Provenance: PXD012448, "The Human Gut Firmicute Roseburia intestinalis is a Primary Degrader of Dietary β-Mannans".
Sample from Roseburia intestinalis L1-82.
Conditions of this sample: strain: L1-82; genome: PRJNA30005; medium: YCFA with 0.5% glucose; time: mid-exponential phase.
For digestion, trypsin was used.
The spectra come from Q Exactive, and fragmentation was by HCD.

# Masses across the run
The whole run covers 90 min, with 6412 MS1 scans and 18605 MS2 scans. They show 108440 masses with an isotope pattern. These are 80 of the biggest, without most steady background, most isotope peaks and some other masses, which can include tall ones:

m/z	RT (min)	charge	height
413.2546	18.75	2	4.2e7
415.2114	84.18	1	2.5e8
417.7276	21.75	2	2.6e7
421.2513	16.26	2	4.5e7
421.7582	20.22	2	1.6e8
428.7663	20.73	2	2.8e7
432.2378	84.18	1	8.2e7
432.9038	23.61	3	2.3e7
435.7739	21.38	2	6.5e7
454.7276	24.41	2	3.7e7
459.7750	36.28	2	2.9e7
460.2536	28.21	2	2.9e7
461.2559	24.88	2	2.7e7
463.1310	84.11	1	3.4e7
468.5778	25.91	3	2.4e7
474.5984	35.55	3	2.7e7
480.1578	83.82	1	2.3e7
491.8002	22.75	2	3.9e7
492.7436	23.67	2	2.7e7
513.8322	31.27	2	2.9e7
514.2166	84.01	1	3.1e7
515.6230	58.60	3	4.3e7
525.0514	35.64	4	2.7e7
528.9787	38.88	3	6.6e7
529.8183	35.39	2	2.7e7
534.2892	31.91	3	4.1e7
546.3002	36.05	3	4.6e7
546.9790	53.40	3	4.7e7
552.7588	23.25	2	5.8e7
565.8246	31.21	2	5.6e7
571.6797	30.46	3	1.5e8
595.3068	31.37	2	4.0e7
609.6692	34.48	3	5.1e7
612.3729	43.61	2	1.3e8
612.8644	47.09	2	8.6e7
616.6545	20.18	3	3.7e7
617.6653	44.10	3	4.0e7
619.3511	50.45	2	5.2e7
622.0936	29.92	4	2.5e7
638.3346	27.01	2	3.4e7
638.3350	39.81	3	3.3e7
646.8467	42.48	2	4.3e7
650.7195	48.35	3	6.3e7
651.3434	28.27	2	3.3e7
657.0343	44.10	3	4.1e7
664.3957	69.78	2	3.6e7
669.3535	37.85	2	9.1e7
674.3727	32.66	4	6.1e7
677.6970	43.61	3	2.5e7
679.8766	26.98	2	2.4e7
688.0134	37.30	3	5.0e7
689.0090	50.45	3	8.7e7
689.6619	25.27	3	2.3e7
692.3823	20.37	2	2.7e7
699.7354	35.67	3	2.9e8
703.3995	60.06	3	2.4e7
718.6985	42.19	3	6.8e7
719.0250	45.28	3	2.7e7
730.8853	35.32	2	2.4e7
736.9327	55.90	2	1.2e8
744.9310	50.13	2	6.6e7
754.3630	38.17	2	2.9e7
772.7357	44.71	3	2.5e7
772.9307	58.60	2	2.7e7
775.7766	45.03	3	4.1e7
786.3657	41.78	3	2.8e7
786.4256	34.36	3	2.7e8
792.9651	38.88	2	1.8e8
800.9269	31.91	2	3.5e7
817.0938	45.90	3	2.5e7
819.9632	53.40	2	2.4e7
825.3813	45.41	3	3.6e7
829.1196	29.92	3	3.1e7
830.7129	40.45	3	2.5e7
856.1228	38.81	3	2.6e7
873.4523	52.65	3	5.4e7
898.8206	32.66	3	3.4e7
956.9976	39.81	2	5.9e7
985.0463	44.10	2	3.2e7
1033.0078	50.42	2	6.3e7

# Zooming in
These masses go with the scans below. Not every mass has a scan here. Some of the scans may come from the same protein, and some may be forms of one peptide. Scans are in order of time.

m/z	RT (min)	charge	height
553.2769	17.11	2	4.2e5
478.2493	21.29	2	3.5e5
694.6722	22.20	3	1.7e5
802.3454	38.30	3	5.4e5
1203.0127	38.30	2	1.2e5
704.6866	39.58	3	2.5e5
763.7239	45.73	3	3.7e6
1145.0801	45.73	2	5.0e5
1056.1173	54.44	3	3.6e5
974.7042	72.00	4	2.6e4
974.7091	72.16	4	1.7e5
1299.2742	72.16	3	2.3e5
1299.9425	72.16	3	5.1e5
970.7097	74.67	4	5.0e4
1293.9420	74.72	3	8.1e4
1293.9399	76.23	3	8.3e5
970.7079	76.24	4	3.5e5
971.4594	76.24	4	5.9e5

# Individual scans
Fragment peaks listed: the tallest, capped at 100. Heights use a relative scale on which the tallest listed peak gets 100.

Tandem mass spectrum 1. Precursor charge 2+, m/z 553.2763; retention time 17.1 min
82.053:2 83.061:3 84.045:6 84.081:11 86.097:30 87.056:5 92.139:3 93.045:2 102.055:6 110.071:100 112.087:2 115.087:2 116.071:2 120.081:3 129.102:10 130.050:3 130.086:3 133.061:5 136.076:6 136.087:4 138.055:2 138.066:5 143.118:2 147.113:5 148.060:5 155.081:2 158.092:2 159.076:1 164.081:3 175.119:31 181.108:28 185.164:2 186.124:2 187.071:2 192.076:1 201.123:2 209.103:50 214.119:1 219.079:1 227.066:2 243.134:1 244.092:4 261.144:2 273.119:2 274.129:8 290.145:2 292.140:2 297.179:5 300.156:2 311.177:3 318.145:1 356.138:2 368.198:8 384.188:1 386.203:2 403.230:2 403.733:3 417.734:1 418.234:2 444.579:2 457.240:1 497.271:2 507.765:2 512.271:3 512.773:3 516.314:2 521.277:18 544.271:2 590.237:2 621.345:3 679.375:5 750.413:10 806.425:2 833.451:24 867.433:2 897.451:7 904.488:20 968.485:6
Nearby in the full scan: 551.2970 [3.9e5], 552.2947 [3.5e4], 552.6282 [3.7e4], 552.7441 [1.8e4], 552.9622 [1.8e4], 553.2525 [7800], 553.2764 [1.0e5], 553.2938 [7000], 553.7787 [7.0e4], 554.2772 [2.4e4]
Candidate: HAM(ox)AYLLDR
Assignment confidence: secure
Source protein: ABC transporter, substrate-binding protein, family 5 (RIL182_03276, C7G7D7)
Ions assigned: immonium L/I 86.10, immonium H 110.07, immonium R-NH3 112.09, immonium Y 136.08, y1-NH3 158.09, y1 175.12, a2 181.11, b2 209.10, int. AM(ox) 219.08, y2-NH3 273.12, y2 290.15, b3-CH4SO 292.14, b3 356.14, y3-NH3 386.20, y3 403.23, y4 516.31, precursor-CH4SO²⁺ 521.28, precursor-H2O²⁺ 544.27, b5 590.24, y5 679.38, y6 750.41, y7-CH4SO 833.45, b8-CH4SO 867.43, y7 897.45, y8-CH4SO 904.49, y8 968.49

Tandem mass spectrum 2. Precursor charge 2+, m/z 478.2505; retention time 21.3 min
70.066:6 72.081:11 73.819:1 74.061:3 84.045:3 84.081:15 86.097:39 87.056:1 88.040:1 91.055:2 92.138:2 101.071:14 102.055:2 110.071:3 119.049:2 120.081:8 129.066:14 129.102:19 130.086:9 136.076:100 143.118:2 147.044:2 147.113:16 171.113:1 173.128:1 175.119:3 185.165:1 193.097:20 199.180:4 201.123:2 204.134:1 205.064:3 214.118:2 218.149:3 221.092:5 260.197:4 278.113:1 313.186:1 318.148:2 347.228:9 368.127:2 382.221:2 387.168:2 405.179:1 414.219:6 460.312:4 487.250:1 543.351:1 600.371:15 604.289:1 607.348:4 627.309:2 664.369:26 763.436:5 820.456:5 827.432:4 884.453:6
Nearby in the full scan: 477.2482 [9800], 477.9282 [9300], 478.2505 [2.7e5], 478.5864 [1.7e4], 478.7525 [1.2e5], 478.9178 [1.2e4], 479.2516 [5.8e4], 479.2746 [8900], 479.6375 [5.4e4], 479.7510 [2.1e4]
Candidate: AGYGM(ox)ISLK
Assignment confidence: secure
Source protein: ABC transporter, substrate-binding protein, family 5 (RIL182_03276, C7G7D7)
Ions assigned: immonium K-NH3 84.08, immonium L/I 86.10, a2 101.07, b2 129.07, y1-H2O 129.10, y1-NH3 130.09, immonium Y 136.08, y1 147.11, int. IS-CO 173.13, int. GY-CO 193.10, int. IS 201.12, int. GM(ox) 205.06, int. GY 221.09, y2 260.20, int. GYG 278.11, int. GM(ox)I 318.15, y3 347.23, int. YGM(ox) 368.13, y7-CH4SO²⁺ 382.22, int. GM(ox)IS 405.18, y7²⁺ 414.22, y4 460.31, y5-CH4SO 543.35, y6-CH4SO 600.37, y5 607.35, y6 664.37, y7-CH4SO 763.44, y8-CH4SO 820.46, y7 827.43, y8 884.45

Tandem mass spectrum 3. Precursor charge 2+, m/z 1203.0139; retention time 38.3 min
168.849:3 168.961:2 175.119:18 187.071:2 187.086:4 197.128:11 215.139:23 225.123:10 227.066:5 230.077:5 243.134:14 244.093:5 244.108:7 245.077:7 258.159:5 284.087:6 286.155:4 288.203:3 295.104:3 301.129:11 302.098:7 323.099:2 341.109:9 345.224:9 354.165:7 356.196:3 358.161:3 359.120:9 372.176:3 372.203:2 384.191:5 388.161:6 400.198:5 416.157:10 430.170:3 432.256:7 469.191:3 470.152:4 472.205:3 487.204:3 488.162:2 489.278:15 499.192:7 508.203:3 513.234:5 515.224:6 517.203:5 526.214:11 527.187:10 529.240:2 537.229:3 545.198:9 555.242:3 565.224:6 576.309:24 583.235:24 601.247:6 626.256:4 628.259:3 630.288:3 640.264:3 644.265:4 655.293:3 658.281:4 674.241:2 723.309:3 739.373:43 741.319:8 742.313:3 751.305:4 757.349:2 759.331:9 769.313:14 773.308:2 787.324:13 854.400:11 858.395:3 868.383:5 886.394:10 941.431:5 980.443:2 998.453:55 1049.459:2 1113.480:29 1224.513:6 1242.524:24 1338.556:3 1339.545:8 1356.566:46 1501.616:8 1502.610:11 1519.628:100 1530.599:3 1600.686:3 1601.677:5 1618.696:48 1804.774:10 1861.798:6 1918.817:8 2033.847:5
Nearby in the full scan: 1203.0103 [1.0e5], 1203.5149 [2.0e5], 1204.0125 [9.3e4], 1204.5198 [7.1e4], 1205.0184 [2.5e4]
Candidate: ELEDGGWVYNEDGSDYSGSGIR
Assignment confidence: secure
Source protein: ABC transporter, substrate-binding protein, family 5 (RIL182_03276, C7G7D7)
Ions assigned: y1 175.12, a2 215.14, b2-H2O 225.12, int. ED-H2O 227.07, int. DGG 230.08, b2 243.13, int. NE 244.09, int. GW 244.11, int. ED 245.08, int. WV-CO 258.16, int. EDG-H2O 284.09, int. WV 286.16, y2 288.20, int. GGW 301.13, int. EDG 302.10, int. NED-H2O 341.11, y3 345.22, b3-H2O 354.17, int. LED 358.16, int. NED 359.12, b3 372.18, int. GGWV 400.20, int. DGGW 416.16, y4 432.26, b4-H2O 469.19, b4 487.20, y5 489.28, b5-H2O 526.21, y6 576.31, b6-H2O 583.24, b6 601.25, y7 739.37, a7 759.33, b7-H2O 769.31, b7 787.32, y8 854.40, a8 858.40, b8-H2O 868.38, b8 886.39, y9 941.43, y10-H2O 980.44, y10 998.45, b9 1049.46, y11 1113.48, y12-H2O 1224.51, y12 1242.52, y13-H2O 1338.56, y13-NH3 1339.55, y13 1356.57, y14-H2O 1501.62, y14-NH3 1502.61, y14 1519.63, y15-H2O 1600.69, y15-NH3 1601.68, y15 1618.70, y16 1804.77, y17 1861.80, y18 1918.82, y19 2033.85

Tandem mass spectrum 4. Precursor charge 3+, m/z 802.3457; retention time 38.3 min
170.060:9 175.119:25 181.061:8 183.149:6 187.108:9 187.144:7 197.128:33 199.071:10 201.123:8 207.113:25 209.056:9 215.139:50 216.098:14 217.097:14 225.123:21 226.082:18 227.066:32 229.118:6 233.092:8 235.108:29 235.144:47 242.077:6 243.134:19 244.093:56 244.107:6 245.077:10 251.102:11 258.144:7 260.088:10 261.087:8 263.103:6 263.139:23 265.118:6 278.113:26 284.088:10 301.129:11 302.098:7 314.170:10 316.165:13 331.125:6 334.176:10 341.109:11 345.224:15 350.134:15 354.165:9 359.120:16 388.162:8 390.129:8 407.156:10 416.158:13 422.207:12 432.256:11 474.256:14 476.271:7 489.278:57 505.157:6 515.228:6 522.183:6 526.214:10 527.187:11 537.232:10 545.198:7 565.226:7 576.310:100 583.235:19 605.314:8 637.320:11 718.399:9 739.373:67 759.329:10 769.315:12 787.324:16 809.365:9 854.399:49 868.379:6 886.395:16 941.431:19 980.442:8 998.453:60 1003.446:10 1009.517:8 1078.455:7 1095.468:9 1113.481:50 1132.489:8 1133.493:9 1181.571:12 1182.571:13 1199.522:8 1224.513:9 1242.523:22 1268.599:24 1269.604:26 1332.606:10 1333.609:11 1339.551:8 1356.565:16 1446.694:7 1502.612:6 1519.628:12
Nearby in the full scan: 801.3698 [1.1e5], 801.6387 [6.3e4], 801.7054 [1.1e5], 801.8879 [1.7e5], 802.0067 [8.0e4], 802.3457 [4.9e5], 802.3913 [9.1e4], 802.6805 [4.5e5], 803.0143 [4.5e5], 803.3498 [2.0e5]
The same neutral mass as scan 3, in a different charge state and at about the same time. Recurring here: that scan's y7, y8, y9, y10, y11, y12, y13 and y14.
Candidate: ELEDGGWVYNEDGSDYSGSGIR
Assignment confidence: secure
Source protein: ABC transporter, substrate-binding protein, family 5 (RIL182_03276, C7G7D7)
Ions assigned: y1 175.12, a2 215.14, b2-H2O 225.12, int. ED-H2O 227.07, int. YS-H2O 233.09, int. VY-CO 235.14, int. DGS-H2O 242.08, b2 243.13, int. GW 244.11, int. ED 245.08, int. YS 251.10, int. SGI 258.14, int. DGS 260.09, int. VY 263.14, int. YN 278.11, int. EDG-H2O 284.09, int. GGW 301.13, int. EDG 302.10, int. NED-H2O 341.11, y3 345.22, b3-H2O 354.17, int. NED 359.12, int. YNE 407.16, int. DGGW 416.16, y4 432.26, y5 489.28, int. YNED 522.18, b5-H2O 526.21, y6 576.31, b6-H2O 583.24, y7 739.37, a7 759.33, b7-H2O 769.32, b7 787.32, y8 854.40, b8-H2O 868.38, b8 886.40, y9 941.43, y10-H2O 980.44, y10 998.45, y11-H2O 1095.47, y11 1113.48, y12-H2O 1224.51, y12 1242.52, y13-NH3 1339.55, y13 1356.57, y14-NH3 1502.61, y14 1519.63
Probably co-isolated: DQSDFVYTITVEGHGDYPTEK (3+), giving b2 244.09, b3 331.13, y4 474.26, y5 637.32, y7 809.37, y9 1003.45, y10 1132.49, b11 1269.60, y12 1332.61

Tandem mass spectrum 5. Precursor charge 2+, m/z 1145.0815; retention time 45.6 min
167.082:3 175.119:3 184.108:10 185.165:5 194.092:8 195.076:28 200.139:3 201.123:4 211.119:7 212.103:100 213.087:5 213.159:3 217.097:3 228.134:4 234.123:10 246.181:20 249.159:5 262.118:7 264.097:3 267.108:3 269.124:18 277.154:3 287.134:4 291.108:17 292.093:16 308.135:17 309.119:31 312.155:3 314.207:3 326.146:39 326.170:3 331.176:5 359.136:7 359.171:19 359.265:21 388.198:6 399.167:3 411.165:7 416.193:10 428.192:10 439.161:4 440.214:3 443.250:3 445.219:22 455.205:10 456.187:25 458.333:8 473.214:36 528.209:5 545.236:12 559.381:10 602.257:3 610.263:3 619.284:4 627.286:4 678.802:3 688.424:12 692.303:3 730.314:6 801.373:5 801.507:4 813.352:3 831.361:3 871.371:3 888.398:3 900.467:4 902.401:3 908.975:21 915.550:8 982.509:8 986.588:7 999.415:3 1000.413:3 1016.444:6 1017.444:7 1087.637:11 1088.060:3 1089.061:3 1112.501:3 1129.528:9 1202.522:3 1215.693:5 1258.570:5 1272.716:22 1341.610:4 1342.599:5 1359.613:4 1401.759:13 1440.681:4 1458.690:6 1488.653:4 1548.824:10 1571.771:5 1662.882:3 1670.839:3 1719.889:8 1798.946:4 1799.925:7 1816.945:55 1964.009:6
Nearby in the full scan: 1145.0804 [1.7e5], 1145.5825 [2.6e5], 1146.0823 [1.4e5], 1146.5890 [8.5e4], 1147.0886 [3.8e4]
Candidate: NPNFPGNFEGQTANIETVIVK
Assignment confidence: secure
Source protein: ABC transporter, substrate-binding protein, family 5 (RIL182_03276, C7G7D7)
Ions assigned: a2 184.11, int. VI-CO 185.17, b2-H2O 194.09, b2-NH3 195.08, int. NI-CO 200.14, int. TV 201.12, b2 212.10, int. VI 213.16, int. NI 228.13, int. NF-CO 234.12, y2 246.18, int. NF 262.12, int. PGN 269.12, int. GQT 287.13, b3-H2O 308.14, b3-NH3 309.12, int. TVI 314.21, b3 326.15, int. PNF 359.17, y3 359.27, int. NFPG 416.19, int. IETV 443.25, a4 445.22, b4-H2O 455.21, b4-NH3 456.19, y4 458.33, b4 473.21, int. PGNFE 545.24, y5 559.38, int. PGNFEG 602.26, b6-NH3 610.26, b6 627.29, y6 688.42, y7 801.51, b8-NH3 871.37, b8 888.40, y17-NH3²⁺ 900.47, y17²⁺ 908.98, y8 915.55, y18²⁺ 982.51, y9 986.59, b9-NH3 1000.41, b9 1017.44, y10 1087.64, y20²⁺ 1088.06, b11 1202.52, y11 1215.69, y12 1272.72, y13 1401.76, b14 1488.65, y14 1548.82, y15 1662.88, y16 1719.89, y17-H2O 1798.95, y17-NH3 1799.93, y17 1816.95, y18 1964.01

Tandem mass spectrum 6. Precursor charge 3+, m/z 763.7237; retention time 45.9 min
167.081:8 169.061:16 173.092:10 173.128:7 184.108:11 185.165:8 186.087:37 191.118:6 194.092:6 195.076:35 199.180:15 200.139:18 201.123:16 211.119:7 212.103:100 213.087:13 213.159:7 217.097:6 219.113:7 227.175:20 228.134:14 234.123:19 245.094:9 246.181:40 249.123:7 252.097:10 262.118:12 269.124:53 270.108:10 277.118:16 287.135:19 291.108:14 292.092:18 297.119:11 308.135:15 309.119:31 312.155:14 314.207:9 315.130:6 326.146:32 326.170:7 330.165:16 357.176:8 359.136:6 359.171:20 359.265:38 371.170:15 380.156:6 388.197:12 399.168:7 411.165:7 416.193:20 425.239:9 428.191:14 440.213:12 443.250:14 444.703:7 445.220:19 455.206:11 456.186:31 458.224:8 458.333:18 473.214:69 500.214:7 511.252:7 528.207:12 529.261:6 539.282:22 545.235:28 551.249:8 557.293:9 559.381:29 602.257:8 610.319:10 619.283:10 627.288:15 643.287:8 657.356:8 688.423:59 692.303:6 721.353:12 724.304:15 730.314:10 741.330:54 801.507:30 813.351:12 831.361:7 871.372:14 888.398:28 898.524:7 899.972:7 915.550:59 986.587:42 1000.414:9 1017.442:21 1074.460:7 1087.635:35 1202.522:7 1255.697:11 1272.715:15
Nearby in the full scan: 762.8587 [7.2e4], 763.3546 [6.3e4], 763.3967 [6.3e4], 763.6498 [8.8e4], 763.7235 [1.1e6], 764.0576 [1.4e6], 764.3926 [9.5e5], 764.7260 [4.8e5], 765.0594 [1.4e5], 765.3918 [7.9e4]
Same neutral mass as scan 5, in a different charge state and at about the same time. Shared peaks include that scan's y4, y5, y6, y7, y8, y9, y10 and y12.
Candidate: NPNFPGNFEGQTANIETVIVK
Assignment confidence: secure
Source protein: ABC transporter, substrate-binding protein, family 5 (RIL182_03276, C7G7D7)
Ions assigned: int. TA 173.09, int. TV-CO 173.13, a2 184.11, int. VI-CO 185.17, int. GQ 186.09, b2-H2O 194.09, b2-NH3 195.08, int. NI-CO 200.14, int. TV 201.12, b2 212.10, int. VI 213.16, int. NI 228.13, int. NF-CO 234.12, y2 246.18, int. FE-CO 249.12, int. NF 262.12, int. PGN 269.12, int. FE 277.12, int. GQT 287.14, int. EGQ-H2O 297.12, b3-H2O 308.14, b3-NH3 309.12, int. ETV-H2O 312.16, int. TVI 314.21, int. EGQ 315.13, b3 326.15, int. ETV 330.17, int. NIE 357.18, int. PNF 359.17, y3 359.27, int. NFPG 416.19, int. IETV 443.25, a4 445.22, b4-H2O 455.21, b4-NH3 456.19, int. NIET 458.22, y4 458.33, b4 473.21, int. PGNFE 545.24, y5 559.38, int. PGNFEG 602.26, b6 627.29, y6 688.42, b7-NH3 724.30, b7 741.33, y7 801.51, b8-NH3 871.37, b8 888.40, y8-NH3 898.52, y17-H2O²⁺ 899.97, y8 915.55, y9 986.59, b9-NH3 1000.41, b9 1017.44, b10 1074.46, y10 1087.64, b11 1202.52, y12-NH3 1255.70, y12 1272.72

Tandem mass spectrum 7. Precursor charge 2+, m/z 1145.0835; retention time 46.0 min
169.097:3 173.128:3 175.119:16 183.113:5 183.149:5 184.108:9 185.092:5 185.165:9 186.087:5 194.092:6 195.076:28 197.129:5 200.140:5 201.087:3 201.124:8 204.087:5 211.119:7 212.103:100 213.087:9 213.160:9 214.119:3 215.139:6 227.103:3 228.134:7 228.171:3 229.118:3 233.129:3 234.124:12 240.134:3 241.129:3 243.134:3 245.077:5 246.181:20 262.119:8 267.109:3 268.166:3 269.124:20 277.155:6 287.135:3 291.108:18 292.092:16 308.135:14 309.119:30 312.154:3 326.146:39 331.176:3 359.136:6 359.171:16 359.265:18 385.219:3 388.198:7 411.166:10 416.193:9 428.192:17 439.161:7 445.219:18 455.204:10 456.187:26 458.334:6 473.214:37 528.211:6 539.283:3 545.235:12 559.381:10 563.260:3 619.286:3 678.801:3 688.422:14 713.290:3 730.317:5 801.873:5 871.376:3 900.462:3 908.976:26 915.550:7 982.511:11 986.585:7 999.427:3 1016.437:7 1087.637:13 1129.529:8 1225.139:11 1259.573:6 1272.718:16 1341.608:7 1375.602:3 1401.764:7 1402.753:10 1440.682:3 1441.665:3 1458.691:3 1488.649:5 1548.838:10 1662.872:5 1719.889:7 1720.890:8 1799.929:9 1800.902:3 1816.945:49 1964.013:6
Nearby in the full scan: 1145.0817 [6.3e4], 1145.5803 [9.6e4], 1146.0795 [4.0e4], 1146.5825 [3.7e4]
The same neutral mass as scan 6, in a different charge state and at about the same time. Shared peaks include that scan's y3, y4, y5, y6, y8, y9, y10 and y12.
Candidate: NPNFPGNFEGQTANIETVIVK
Assignment confidence: secure
Source protein: ABC transporter, substrate-binding protein, family 5 (RIL182_03276, C7G7D7)
Ions assigned: int. TV-CO 173.13, int. TV-H2O 183.11, a2 184.11, int. VI-CO 185.17, int. GQ 186.09, b2-H2O 194.09, b2-NH3 195.08, int. NI-CO 200.14, int. TV 201.12, b2 212.10, int. VI 213.16, int. IE-CO 215.14, int. NI 228.13, y2-H2O 228.17, int. NF-CO 234.12, int. IE 243.13, y2 246.18, int. NF 262.12, int. PGN 269.12, int. GQT 287.14, b3-H2O 308.14, b3-NH3 309.12, b3 326.15, int. PNF 359.17, y3 359.27, int. NFPG 416.19, a4 445.22, b4-H2O 455.20, b4-NH3 456.19, y4 458.33, b4 473.21, int. PGNFE 545.24, y5 559.38, y6 688.42, b8-NH3 871.38, y17-NH3²⁺ 900.46, y17²⁺ 908.98, y8 915.55, y18²⁺ 982.51, y9 986.59, b9-H2O 999.43, y10 1087.64, y12 1272.72, y13 1401.76, b14 1488.65, y14 1548.84, y15 1662.87, y16 1719.89, y16 isotope 1720.89, y17-NH3 1799.93, y17 1816.95, y18 1964.01

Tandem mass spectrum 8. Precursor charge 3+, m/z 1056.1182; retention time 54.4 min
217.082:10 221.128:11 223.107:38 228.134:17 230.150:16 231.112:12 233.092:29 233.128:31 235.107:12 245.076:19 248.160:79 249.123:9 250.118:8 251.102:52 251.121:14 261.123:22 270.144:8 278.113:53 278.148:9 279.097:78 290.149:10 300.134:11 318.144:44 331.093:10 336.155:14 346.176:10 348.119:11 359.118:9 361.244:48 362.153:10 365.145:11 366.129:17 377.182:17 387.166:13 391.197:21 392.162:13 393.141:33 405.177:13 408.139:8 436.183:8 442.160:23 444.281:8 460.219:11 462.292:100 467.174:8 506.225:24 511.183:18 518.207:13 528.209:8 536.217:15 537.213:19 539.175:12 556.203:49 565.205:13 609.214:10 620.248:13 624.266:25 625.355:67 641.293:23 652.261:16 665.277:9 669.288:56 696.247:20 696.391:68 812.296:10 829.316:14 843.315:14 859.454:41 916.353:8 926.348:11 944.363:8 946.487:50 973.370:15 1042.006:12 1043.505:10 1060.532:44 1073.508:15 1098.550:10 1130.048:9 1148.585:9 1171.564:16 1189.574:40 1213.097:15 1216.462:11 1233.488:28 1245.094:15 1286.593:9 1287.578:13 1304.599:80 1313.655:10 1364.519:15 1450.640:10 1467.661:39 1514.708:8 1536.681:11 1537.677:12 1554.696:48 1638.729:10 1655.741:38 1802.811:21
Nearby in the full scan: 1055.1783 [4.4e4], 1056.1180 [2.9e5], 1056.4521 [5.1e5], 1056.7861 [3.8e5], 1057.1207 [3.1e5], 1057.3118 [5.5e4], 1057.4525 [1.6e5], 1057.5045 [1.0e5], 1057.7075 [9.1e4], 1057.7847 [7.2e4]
Candidate: YDYNIC(cam)SGPYMFTSYDENSYAYTLTK
Assignment confidence: secure
Source protein: ABC transporter, substrate-binding protein, family 5 (RIL182_03276, C7G7D7)
Ions assigned: int. DE-CO 217.08, int. FT-CO 221.13, int. NI 228.13, y2-H2O 230.15, int. FT-H2O 231.11, int. PY-CO 233.13, int. YA 235.11, int. DE 245.08, y2 248.16, int. FT 249.12, int. YN-CO 250.12, a2 251.10, int. PY 261.12, int. YN 278.11, b2 279.10, int. GPY 318.14, int. FTS 336.16, int. SYD-H2O 348.12, int. DEN 359.12, y3 361.24, int. NSY 365.15, int. SYD 366.13, int. YNI 391.20, int. PYM 392.16, int. DYN 393.14, int. SGPY 405.18, int. YDE 408.14, int. NSYA 436.18, b3 442.16, y4-H2O 444.28, y4 462.29, int. TSYD 467.17, int. DYNI 506.23, a4 528.21, b4-NH3 539.18, b4 556.20, y5 625.36, a5 641.29, b5-NH3 652.26, b5 669.29, y6 696.39, b6-NH3 812.30, b6 829.32, y7 859.45, b7 916.35, y8 946.49, b8 973.37, y9-NH3 1043.51, y9 1060.53, y10-H2O 1171.56, y10 1189.57, b10-NH3 1216.46, b10 1233.49, y11-H2O 1286.59, y11-NH3 1287.58, y11 1304.60, b11 1364.52, y12-NH3 1450.64, y12 1467.66, y13-H2O 1536.68, y13-NH3 1537.68, y13 1554.70, y14-NH3 1638.73, y14 1655.74, y15 1802.81

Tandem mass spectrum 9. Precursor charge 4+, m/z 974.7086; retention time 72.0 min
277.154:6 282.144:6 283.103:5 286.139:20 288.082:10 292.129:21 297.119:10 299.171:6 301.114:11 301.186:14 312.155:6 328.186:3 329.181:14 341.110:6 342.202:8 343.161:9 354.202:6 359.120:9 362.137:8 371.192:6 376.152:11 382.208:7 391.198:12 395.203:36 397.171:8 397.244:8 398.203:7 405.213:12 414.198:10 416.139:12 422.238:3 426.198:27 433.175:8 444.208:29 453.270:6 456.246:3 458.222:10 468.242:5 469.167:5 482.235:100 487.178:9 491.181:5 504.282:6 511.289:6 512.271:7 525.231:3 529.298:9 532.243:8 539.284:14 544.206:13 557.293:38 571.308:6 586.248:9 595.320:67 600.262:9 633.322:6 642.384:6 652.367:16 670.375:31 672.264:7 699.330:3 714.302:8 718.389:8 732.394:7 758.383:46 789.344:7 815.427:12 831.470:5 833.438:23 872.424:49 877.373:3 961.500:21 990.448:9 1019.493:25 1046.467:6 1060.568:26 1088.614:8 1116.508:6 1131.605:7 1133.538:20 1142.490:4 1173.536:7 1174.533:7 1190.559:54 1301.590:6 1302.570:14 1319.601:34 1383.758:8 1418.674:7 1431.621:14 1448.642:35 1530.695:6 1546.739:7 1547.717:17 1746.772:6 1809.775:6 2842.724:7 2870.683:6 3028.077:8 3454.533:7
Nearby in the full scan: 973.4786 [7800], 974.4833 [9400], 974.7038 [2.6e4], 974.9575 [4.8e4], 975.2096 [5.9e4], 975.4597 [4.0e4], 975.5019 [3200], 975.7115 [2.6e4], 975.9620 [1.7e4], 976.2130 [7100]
Candidate: TGAVDILYQVADGDQIEQGLDM(ox)VEEGNFNYLSYGR
Assignment confidence: secure
Source protein: ABC transporter, substrate-binding protein, family 5 (RIL182_03276, C7G7D7)
Ions assigned: int. LY 277.15, int. AVD 286.14, int. DGD 288.08, int. YQ 292.13, int. QVA 299.17, int. GDQ 301.11, a4 301.19, int. VDI 328.19, b4 329.18, int. DIL 342.20, int. GAVD 343.16, int. ADGD 359.12, int. DM(ox)V 362.14, int. QIE 371.19, int. LDM(ox) 376.15, int. YQV 391.20, y3 395.20, int. LYQ 405.21, int. QVAD 414.20, int. DGDQ 416.14, b5-H2O 426.20, int. GLDM(ox) 433.18, b5 444.21, y4 482.24, int. DM(ox)VE 491.18, int. LYQV 504.28, a6 529.30, b6-H2O 539.28, b6 557.29, y5 595.32, a7 642.38, b7-H2O 652.37, b7 670.38, y6 758.38, b8-H2O 815.43, b8 833.44, y7 872.42, b9 961.50, y17²⁺ 990.45, y8 1019.49, b10 1060.57, y9-NH3 1116.51, b11 1131.61, y9 1133.54, y10-NH3 1173.54, y10-NH3 isotope 1174.53, y10 1190.56, y11-H2O 1301.59, y11-NH3 1302.57, y11 1319.60, b14 1418.67, y12-NH3 1431.62, y12 1448.64, y13-NH3 1530.70, b15 1546.74, y13 1547.72, y15 1809.78

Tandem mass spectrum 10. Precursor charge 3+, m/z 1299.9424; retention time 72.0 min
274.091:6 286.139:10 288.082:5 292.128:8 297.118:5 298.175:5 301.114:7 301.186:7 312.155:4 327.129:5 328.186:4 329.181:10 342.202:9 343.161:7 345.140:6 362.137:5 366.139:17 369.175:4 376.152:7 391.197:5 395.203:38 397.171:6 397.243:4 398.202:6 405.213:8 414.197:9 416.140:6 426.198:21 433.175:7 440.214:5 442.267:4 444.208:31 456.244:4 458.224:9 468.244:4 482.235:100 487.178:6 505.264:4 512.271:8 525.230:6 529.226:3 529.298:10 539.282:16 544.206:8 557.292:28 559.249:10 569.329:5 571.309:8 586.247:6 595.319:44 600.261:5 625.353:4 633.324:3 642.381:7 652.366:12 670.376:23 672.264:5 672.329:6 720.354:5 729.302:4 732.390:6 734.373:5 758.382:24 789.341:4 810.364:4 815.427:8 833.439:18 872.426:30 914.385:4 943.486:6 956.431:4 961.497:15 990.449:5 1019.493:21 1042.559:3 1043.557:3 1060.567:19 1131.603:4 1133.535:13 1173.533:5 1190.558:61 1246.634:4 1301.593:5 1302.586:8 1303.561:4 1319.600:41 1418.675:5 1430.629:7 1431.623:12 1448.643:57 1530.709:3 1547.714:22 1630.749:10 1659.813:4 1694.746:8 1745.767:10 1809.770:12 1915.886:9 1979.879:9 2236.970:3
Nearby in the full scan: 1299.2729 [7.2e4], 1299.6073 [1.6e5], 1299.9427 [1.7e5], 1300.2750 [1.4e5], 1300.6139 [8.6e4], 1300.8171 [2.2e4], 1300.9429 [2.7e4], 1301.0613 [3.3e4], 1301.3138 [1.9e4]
Candidate: TGAVDILYQVADGDQIEQGLDM(ox)VEEGNFNYLSYGR isolated at M+2
Assignment confidence: probable
Source protein: ABC transporter, substrate-binding protein, family 5 (RIL182_03276, C7G7D7)
Ions assigned: int. AVD 286.14, int. DGD 288.08, int. YQ 292.13, int. GDQ 301.11, a4 301.19, int. VDI 328.19, b4 329.18, int. DIL 342.20, int. GAVD 343.16, int. DM(ox)V 362.14, int. LDM(ox) 376.15, int. YQV 391.20, y3 395.20, int. LYQ 405.21, int. QVAD 414.20, int. DGDQ 416.14, b5-H2O 426.20, int. GLDM(ox) 433.18, b5 444.21, y4 482.24, int. DILY 505.26, a6 529.30, b6-H2O 539.28, b6 557.29, y5 595.32, a7 642.38, b7-H2O 652.37, b7 670.38, y6 758.38, b8-H2O 815.43, b8 833.44, y7 872.43, b9-H2O 943.49, b9 961.50, y17²⁺ 990.45, y8 1019.49, b10-H2O 1042.56, b10-H2O isotope 1043.56, b10 1060.57, b11 1131.60, y9 1133.54, y10-NH3 1173.53, y10 1190.56, b12 1246.63, y11-H2O 1301.59, y11-H2O isotope 1302.59, y11 1319.60, b14 1418.68, y12-H2O 1430.63, y12-NH3 1431.62, y12 1448.64, y13 1547.71, y14-CH4SO 1630.75, b16 1659.81, y14 1694.75, y15-CH4SO 1745.77, y15 1809.77, y17-CH4SO 1915.89, y17 1979.88, y19 2236.97

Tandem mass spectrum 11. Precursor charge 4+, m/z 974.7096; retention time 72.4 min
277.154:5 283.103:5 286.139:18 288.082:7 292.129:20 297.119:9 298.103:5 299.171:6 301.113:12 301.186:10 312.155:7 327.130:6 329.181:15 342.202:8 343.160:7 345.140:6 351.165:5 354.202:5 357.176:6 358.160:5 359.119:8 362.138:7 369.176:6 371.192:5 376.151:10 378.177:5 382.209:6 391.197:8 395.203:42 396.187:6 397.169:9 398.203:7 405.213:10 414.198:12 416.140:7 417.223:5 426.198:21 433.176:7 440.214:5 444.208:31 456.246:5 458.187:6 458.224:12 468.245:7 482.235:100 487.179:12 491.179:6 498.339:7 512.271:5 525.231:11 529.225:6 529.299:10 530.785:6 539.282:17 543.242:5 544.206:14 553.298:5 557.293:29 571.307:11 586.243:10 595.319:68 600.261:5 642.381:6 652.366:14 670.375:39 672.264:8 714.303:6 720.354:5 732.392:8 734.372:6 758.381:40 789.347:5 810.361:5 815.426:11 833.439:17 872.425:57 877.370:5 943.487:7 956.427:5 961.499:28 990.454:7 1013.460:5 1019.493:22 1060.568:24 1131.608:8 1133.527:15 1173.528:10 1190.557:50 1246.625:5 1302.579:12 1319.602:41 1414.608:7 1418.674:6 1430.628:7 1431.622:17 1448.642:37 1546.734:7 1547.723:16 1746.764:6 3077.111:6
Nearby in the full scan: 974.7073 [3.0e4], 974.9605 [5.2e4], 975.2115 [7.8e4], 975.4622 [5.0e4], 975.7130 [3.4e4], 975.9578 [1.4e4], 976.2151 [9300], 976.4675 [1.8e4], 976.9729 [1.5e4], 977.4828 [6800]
Same precursor as scan 9 and at about the same time. Recurring here: scan 9's y6, y7, y8, y9, y10, y11, y12 and y13.
Candidate: TGAVDILYQVADGDQIEQGLDM(ox)VEEGNFNYLSYGR
Assignment confidence: secure
Source protein: ABC transporter, substrate-binding protein, family 5 (RIL182_03276, C7G7D7)
Ions assigned: int. LY 277.15, int. AVD 286.14, int. DGD 288.08, int. YQ 292.13, int. QVA 299.17, int. GDQ 301.11, a4 301.19, b4 329.18, int. DIL 342.20, int. GAVD 343.16, int. DQI 357.18, int. VEE 358.16, int. ADGD 359.12, int. DM(ox)V 362.14, int. QIE 371.19, int. LDM(ox) 376.15, y3-NH3 378.18, int. YQV 391.20, y3 395.20, int. LYQ 405.21, int. QVAD 414.20, int. DGDQ 416.14, b5-H2O 426.20, int. GLDM(ox) 433.18, b5 444.21, y4 482.24, int. DM(ox)VE 491.18, a6 529.30, b6-H2O 539.28, b6 557.29, y5 595.32, a7 642.38, b7-H2O 652.37, b7 670.38, y6 758.38, b8-H2O 815.43, b8 833.44, y7 872.43, b9-H2O 943.49, b9 961.50, y8 1019.49, b10 1060.57, b11 1131.61, y9 1133.53, y10-NH3 1173.53, y10 1190.56, b12 1246.63, y11-NH3 1302.58, y11 1319.60, b14 1418.67, y12-H2O 1430.63, y12-NH3 1431.62, y12 1448.64, b15 1546.73, y13 1547.72

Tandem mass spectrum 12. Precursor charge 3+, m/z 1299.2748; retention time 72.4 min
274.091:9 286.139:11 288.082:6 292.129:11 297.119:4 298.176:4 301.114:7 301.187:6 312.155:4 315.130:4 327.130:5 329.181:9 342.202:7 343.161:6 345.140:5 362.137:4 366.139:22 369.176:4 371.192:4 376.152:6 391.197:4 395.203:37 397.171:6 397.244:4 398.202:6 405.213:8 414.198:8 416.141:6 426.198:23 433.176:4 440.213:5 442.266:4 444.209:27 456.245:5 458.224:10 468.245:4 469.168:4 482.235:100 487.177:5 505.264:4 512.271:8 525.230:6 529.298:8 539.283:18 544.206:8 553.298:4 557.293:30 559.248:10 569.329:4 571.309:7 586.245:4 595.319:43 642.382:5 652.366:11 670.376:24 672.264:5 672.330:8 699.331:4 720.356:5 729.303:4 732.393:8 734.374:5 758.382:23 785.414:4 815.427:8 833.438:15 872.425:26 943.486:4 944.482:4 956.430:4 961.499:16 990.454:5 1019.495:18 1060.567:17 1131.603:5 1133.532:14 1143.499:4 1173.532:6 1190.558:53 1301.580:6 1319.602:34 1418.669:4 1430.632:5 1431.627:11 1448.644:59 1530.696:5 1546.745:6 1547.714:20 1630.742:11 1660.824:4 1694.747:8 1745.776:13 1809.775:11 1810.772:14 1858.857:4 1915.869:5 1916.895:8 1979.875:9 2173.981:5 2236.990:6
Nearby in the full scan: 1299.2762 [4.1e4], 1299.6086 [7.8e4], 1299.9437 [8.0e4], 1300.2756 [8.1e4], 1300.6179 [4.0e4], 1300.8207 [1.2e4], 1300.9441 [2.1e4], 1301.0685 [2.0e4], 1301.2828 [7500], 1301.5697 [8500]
Same neutral mass as scan 9, in a different charge state and at about the same time. Shared peaks include scan 9's y7, y8, y9, y10, y11, y12, y13 and y15.
Candidate: TGAVDILYQVADGDQIEQGLDM(ox)VEEGNFNYLSYGR
Assignment confidence: secure
Source protein: ABC transporter, substrate-binding protein, family 5 (RIL182_03276, C7G7D7)
Ions assigned: int. AVD 286.14, int. DGD 288.08, int. YQ 292.13, int. EQG-H2O 297.12, int. GDQ 301.11, a4 301.19, int. EQG 315.13, b4 329.18, int. DIL 342.20, int. GAVD 343.16, int. DM(ox)V 362.14, int. QIE 371.19, int. LDM(ox) 376.15, int. YQV 391.20, y3 395.20, int. LYQ 405.21, int. QVAD 414.20, int. DGDQ 416.14, b5-H2O 426.20, int. GLDM(ox) 433.18, b5 444.21, y4 482.24, int. DILY 505.26, a6 529.30, b6-H2O 539.28, b6 557.29, y5 595.32, a7 642.38, b7-H2O 652.37, b7 670.38, y6 758.38, b8-H2O 815.43, b8 833.44, y7 872.43, b9-H2O 943.49, b9-H2O isotope 944.48, b9 961.50, y8 1019.50, b10 1060.57, b11 1131.60, y9 1133.53, y10-NH3 1173.53, y10 1190.56, y11-H2O 1301.58, y11 1319.60, b14 1418.67, y12-H2O 1430.63, y12-NH3 1431.63, y12 1448.64, y13-NH3 1530.70, b15 1546.75, y13 1547.71, y14-CH4SO 1630.74, y14 1694.75, y15-CH4SO 1745.78, y15 1809.78, y15 isotope 1810.77, y16-CH4SO 1858.86, y17-CH4SO 1915.87, y17 1979.88, y19 2236.99

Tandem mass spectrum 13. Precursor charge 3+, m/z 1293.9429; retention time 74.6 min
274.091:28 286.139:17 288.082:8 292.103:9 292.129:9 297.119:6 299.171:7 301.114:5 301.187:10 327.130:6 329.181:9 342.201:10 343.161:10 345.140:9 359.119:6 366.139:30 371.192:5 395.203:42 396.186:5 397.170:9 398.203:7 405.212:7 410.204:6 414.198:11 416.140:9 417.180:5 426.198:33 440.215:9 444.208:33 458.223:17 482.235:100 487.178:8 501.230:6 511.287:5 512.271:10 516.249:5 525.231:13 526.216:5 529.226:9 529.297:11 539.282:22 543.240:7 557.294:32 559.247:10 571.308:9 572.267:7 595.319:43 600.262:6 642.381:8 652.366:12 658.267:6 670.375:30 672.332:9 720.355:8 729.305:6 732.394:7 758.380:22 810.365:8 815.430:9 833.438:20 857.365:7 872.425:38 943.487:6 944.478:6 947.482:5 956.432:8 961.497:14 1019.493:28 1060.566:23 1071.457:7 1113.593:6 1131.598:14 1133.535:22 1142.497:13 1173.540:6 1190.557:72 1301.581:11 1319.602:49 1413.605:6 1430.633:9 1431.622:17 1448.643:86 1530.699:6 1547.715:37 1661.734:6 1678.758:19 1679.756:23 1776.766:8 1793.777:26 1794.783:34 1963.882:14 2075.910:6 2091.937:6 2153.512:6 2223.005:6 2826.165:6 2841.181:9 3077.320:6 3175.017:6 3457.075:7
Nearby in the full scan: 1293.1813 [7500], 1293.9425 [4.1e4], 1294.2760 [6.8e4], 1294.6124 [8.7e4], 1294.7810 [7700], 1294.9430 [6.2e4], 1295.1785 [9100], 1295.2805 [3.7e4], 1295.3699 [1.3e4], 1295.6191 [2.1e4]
Compared with scan 12, this peptide measures about 16.00 Da lighter. The peaks in common include scan 12's y6, y7, y8, y9, y10, y11, y12 and y13. Moved by the same mass: scan 12's y14 to 1678.76, y15 to 1793.78, y17 to 1963.88.
Candidate: TGAVDILYQVADGDQIEQGLDMVEEGNFNYLSYGR
Assignment confidence: secure
Source protein: ABC transporter, substrate-binding protein, family 5 (RIL182_03276, C7G7D7)
Ions assigned: int. AVD 286.14, int. DGD 288.08, int. YQ 292.13, int. QVA 299.17, int. GDQ 301.11, a4 301.19, b4 329.18, int. DIL 342.20, int. GAVD 343.16, int. ADGD 359.12, int. QIE 371.19, y3 395.20, int. LYQ 405.21, int. QVAD 414.20, int. DGDQ 416.14, int. GLDM 417.18, b5-H2O 426.20, b5 444.21, y4 482.24, a6 529.30, b6-H2O 539.28, b6 557.29, y5 595.32, a7 642.38, b7-H2O 652.37, b7 670.38, y6 758.38, b8-H2O 815.43, b8 833.44, y7 872.43, b9-H2O 943.49, b9-NH3 944.48, b9 961.50, y8 1019.49, b10 1060.57, b11-H2O 1113.59, b11 1131.60, y9 1133.54, y10-NH3 1173.54, y10 1190.56, y11-H2O 1301.58, y11 1319.60, y12-H2O 1430.63, y12-NH3 1431.62, y12 1448.64, y13 1547.72, y14-NH3 1661.73, y14 1678.76, y14 isotope 1679.76, y15-NH3 1776.77, y15 1793.78, y15 isotope 1794.78, y17 1963.88, y18 2091.94

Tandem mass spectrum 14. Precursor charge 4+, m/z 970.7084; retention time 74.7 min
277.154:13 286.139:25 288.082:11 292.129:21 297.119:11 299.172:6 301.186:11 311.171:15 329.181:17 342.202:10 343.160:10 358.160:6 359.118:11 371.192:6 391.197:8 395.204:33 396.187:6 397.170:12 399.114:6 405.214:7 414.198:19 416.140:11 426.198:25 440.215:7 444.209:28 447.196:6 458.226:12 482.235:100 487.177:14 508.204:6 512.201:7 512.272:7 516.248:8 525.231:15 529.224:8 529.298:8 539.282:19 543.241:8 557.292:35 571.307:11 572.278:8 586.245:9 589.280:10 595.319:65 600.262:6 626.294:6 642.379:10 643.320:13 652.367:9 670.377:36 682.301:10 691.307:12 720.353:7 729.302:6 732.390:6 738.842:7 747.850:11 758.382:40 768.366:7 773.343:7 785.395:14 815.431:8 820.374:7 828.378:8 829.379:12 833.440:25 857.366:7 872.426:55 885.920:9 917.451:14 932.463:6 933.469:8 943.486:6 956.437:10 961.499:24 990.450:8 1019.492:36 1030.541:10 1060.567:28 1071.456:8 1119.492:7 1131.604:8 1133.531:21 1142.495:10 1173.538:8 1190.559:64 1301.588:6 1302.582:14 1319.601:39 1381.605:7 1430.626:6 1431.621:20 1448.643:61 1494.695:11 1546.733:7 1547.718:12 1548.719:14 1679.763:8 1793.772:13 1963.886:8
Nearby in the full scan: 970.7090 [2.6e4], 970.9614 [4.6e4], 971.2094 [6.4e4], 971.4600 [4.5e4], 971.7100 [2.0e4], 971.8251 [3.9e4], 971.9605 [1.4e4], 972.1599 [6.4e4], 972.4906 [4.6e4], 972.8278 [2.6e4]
Same neutral mass as scan 13, in a different charge state and at about the same time. The peaks in common include scan 13's y8, y9, y10, y11, y12, y13, y15 and y17.
Candidate: TGAVDILYQVADGDQIEQGLDMVEEGNFNYLSYGR
Assignment confidence: secure
Source protein: ABC transporter, substrate-binding protein, family 5 (RIL182_03276, C7G7D7)
Ions assigned: int. LY 277.15, int. AVD 286.14, int. DGD 288.08, int. YQ 292.13, int. QVA 299.17, a4 301.19, b4-H2O 311.17, b4 329.18, int. DIL 342.20, int. GAVD 343.16, int. VEE 358.16, int. ADGD 359.12, int. QIE 371.19, int. YQV 391.20, y3 395.20, int. LYQ 405.21, int. QVAD 414.20, int. DGDQ 416.14, b5-H2O 426.20, b5 444.21, y4 482.24, a6 529.30, b6-H2O 539.28, b6 557.29, y5 595.32, a7 642.38, b7-H2O 652.37, b7 670.38, y6 758.38, b8-H2O 815.43, b8 833.44, y7 872.43, b9-H2O 943.49, b9 961.50, y8 1019.49, b10 1060.57, b11 1131.60, y9 1133.53, y10-NH3 1173.54, y10 1190.56, y11-H2O 1301.59, y11-NH3 1302.58, y11 1319.60, y12-H2O 1430.63, y12-NH3 1431.62, y12 1448.64, b15 1546.73, y13 1547.72, y13 isotope 1548.72, y15 1793.77, y17 1963.89

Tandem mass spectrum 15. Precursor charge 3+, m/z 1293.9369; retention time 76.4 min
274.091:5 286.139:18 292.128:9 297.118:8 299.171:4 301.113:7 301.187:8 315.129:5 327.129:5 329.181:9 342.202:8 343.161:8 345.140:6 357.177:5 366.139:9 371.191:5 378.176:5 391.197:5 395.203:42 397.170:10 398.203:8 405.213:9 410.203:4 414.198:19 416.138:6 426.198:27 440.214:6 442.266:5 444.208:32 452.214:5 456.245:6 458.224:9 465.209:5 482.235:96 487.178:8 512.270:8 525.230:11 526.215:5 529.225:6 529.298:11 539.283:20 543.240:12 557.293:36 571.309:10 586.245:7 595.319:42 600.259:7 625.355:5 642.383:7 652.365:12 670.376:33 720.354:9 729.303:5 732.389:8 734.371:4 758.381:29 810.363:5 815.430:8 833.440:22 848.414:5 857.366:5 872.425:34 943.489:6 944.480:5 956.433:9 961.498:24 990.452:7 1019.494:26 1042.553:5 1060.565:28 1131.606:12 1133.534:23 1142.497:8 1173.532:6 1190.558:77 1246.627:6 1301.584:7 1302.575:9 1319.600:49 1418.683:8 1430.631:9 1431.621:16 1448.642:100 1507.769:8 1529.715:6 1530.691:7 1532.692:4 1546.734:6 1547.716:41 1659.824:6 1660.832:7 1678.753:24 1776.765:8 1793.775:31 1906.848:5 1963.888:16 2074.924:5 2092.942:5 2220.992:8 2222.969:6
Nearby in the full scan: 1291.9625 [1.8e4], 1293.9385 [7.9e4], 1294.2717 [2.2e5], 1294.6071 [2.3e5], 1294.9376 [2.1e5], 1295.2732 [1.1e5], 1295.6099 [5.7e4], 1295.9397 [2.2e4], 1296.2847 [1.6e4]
The same neutral mass as scan 14, in a different charge state, but 2 min later. Recurring here: scan 14's y8, y9, y10, y11, y12, y13, y15 and y17.
Candidate: TGAVDILYQVADGDQIEQGLDMVEEGNFNYLSYGR
Assignment confidence: secure
Source protein: ABC transporter, substrate-binding protein, family 5 (RIL182_03276, C7G7D7)
Ions assigned: int. AVD 286.14, int. YQ 292.13, int. EQG-H2O 297.12, int. QVA 299.17, int. GDQ 301.11, a4 301.19, int. EQG 315.13, b4 329.18, int. DIL 342.20, int. GAVD 343.16, int. DQI 357.18, int. QIE 371.19, y3-NH3 378.18, int. YQV 391.20, y3 395.20, int. LYQ 405.21, int. QVAD 414.20, int. DGDQ 416.14, b5-H2O 426.20, b5 444.21, y4-NH3 465.21, y4 482.24, a6 529.30, b6-H2O 539.28, b6 557.29, y5 595.32, a7 642.38, b7-H2O 652.37, b7 670.38, y6 758.38, b8-H2O 815.43, b8 833.44, y7 872.43, b9-H2O 943.49, b9-NH3 944.48, b9 961.50, y8 1019.49, b10-H2O 1042.55, b10 1060.57, b11 1131.61, y9 1133.53, y10-NH3 1173.53, y10 1190.56, b12 1246.63, y11-H2O 1301.58, y11-NH3 1302.58, y11 1319.60, b14 1418.68, y12-H2O 1430.63, y12-NH3 1431.62, y12 1448.64, b15-NH3 1529.72, y13-NH3 1530.69, b15 1546.73, y13 1547.72, b16 1659.82, b16 isotope 1660.83, y14 1678.75, y15-NH3 1776.77, y15 1793.78, y16 1906.85, y17 1963.89, y18-NH3 2074.92, y19 2220.99

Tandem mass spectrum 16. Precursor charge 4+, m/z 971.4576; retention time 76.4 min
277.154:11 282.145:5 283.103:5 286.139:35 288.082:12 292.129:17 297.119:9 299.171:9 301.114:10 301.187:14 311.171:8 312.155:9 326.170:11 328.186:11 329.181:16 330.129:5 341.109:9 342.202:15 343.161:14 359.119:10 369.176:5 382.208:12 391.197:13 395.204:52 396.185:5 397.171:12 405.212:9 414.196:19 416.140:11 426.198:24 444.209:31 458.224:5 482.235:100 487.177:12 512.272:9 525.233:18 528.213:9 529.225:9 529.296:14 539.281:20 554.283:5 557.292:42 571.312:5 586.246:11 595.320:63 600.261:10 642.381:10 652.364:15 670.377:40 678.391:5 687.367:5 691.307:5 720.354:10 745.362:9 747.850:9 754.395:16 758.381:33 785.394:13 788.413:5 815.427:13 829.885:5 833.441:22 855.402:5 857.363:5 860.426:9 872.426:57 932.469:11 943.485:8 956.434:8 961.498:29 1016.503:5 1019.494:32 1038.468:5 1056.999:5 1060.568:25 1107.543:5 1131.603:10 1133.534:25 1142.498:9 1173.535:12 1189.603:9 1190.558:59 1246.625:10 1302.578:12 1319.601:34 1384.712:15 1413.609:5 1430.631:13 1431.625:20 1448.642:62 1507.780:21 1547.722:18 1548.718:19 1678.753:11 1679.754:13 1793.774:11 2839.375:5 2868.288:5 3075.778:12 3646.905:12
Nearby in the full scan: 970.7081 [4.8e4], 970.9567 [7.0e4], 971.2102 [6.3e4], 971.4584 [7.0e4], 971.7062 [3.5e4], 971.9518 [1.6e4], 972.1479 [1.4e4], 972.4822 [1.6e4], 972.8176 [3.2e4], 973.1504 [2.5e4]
Candidate: TGAVDILYQVADGDQIEQGLDMVEEGNFNYLSYGR isolated at M+3
Assignment confidence: favoured
Other possibilities: TGAVDILYQVADGDQ(deam)IEQGLDMVEEGNFNYLSYGR isolated at M+2 [outside chance]; TGAVDILYQVADGDQIEQ(deam)GLDMVEEGNFNYLSYGR isolated at M+2 [outside chance]
The extra dalton could be deamidation or an isotope peak.
Source protein: ABC transporter, substrate-binding protein, family 5 (RIL182_03276, C7G7D7)
Ions assigned (top candidate): int. LY 277.15, int. AVD 286.14, int. DGD 288.08, int. YQ 292.13, int. QVA 299.17, int. GDQ 301.11, a4 301.19, b4-H2O 311.17, int. VDI 328.19, b4 329.18, int. DIL 342.20, int. GAVD 343.16, int. ADGD 359.12, int. YQV 391.20, y3 395.20, int. LYQ 405.21, int. QVAD 414.20, int. DGDQ 416.14, b5-H2O 426.20, b5 444.21, y4 482.24, a6 529.30, b6-H2O 539.28, b6 557.29, y5 595.32, a7 642.38, b7-H2O 652.36, b7 670.38, y6 758.38, b8-H2O 815.43, b8 833.44, y7-NH3 855.40, y7 872.43, b9-H2O 943.49, b9 961.50, y8 1019.49, b10 1060.57, b11 1131.60, y9 1133.53, y10-NH3 1173.54, y10 1190.56, b12 1246.63, y11-NH3 1302.58, y11 1319.60, y12-H2O 1430.63, y12-NH3 1431.63, y12 1448.64, y13 1547.72, y13 isotope 1548.72, y14 1678.75, y14 isotope 1679.75, y15 1793.77

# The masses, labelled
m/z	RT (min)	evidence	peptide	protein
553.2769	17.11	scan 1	HAM(ox)AYLLDR	ABC transporter, substrate-binding protein, family 5 (C7G7D7)
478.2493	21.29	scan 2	AGYGM(ox)ISLK	ABC transporter, substrate-binding protein, family 5 (C7G7D7)
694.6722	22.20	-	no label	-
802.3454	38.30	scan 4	ELEDGGWVYNEDGSDYSGSGIR	ABC transporter, substrate-binding protein, family 5 (C7G7D7)
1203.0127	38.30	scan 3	ELEDGGWVYNEDGSDYSGSGIR	ABC transporter, substrate-binding protein, family 5 (C7G7D7)
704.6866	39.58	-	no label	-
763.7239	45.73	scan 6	NPNFPGNFEGQTANIETVIVK	ABC transporter, substrate-binding protein, family 5 (C7G7D7)
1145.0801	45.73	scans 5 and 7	NPNFPGNFEGQTANIETVIVK	ABC transporter, substrate-binding protein, family 5 (C7G7D7)
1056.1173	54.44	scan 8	YDYNIC(cam)SGPYMFTSYDENSYAYTLTK	ABC transporter, substrate-binding protein, family 5 (C7G7D7)
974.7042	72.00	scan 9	TGAVDILYQVADGDQIEQGLDM(ox)VEEGNFNYLSYGR	ABC transporter, substrate-binding protein, family 5 (C7G7D7)
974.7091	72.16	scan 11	TGAVDILYQVADGDQIEQGLDM(ox)VEEGNFNYLSYGR	ABC transporter, substrate-binding protein, family 5 (C7G7D7)
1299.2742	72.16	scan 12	TGAVDILYQVADGDQIEQGLDM(ox)VEEGNFNYLSYGR	ABC transporter, substrate-binding protein, family 5 (C7G7D7)
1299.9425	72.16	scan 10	TGAVDILYQVADGDQIEQGLDM(ox)VEEGNFNYLSYGR isolated at M+2	ABC transporter, substrate-binding protein, family 5 (C7G7D7)
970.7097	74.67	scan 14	TGAVDILYQVADGDQIEQGLDMVEEGNFNYLSYGR	ABC transporter, substrate-binding protein, family 5 (C7G7D7)
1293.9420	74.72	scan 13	TGAVDILYQVADGDQIEQGLDMVEEGNFNYLSYGR	ABC transporter, substrate-binding protein, family 5 (C7G7D7)
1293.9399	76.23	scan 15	TGAVDILYQVADGDQIEQGLDMVEEGNFNYLSYGR	ABC transporter, substrate-binding protein, family 5 (C7G7D7)
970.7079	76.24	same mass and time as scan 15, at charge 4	TGAVDILYQVADGDQIEQGLDMVEEGNFNYLSYGR	ABC transporter, substrate-binding protein, family 5 (C7G7D7)
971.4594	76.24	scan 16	TGAVDILYQVADGDQIEQGLDMVEEGNFNYLSYGR isolated at M+3 (uncertain)	ABC transporter, substrate-binding protein, family 5 (C7G7D7)

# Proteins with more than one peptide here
- Scans 1, 2, 3, 4, 5, 6, 7, 8, 9, 10, 11, 12, 13, 14, 15 and 16: 6 peptides of ABC transporter, substrate-binding protein, family 5 (RIL182_03276, C7G7D7). These scans cover residues 266-312, 325-368, 381-389 and 438-459 of its 638 residues.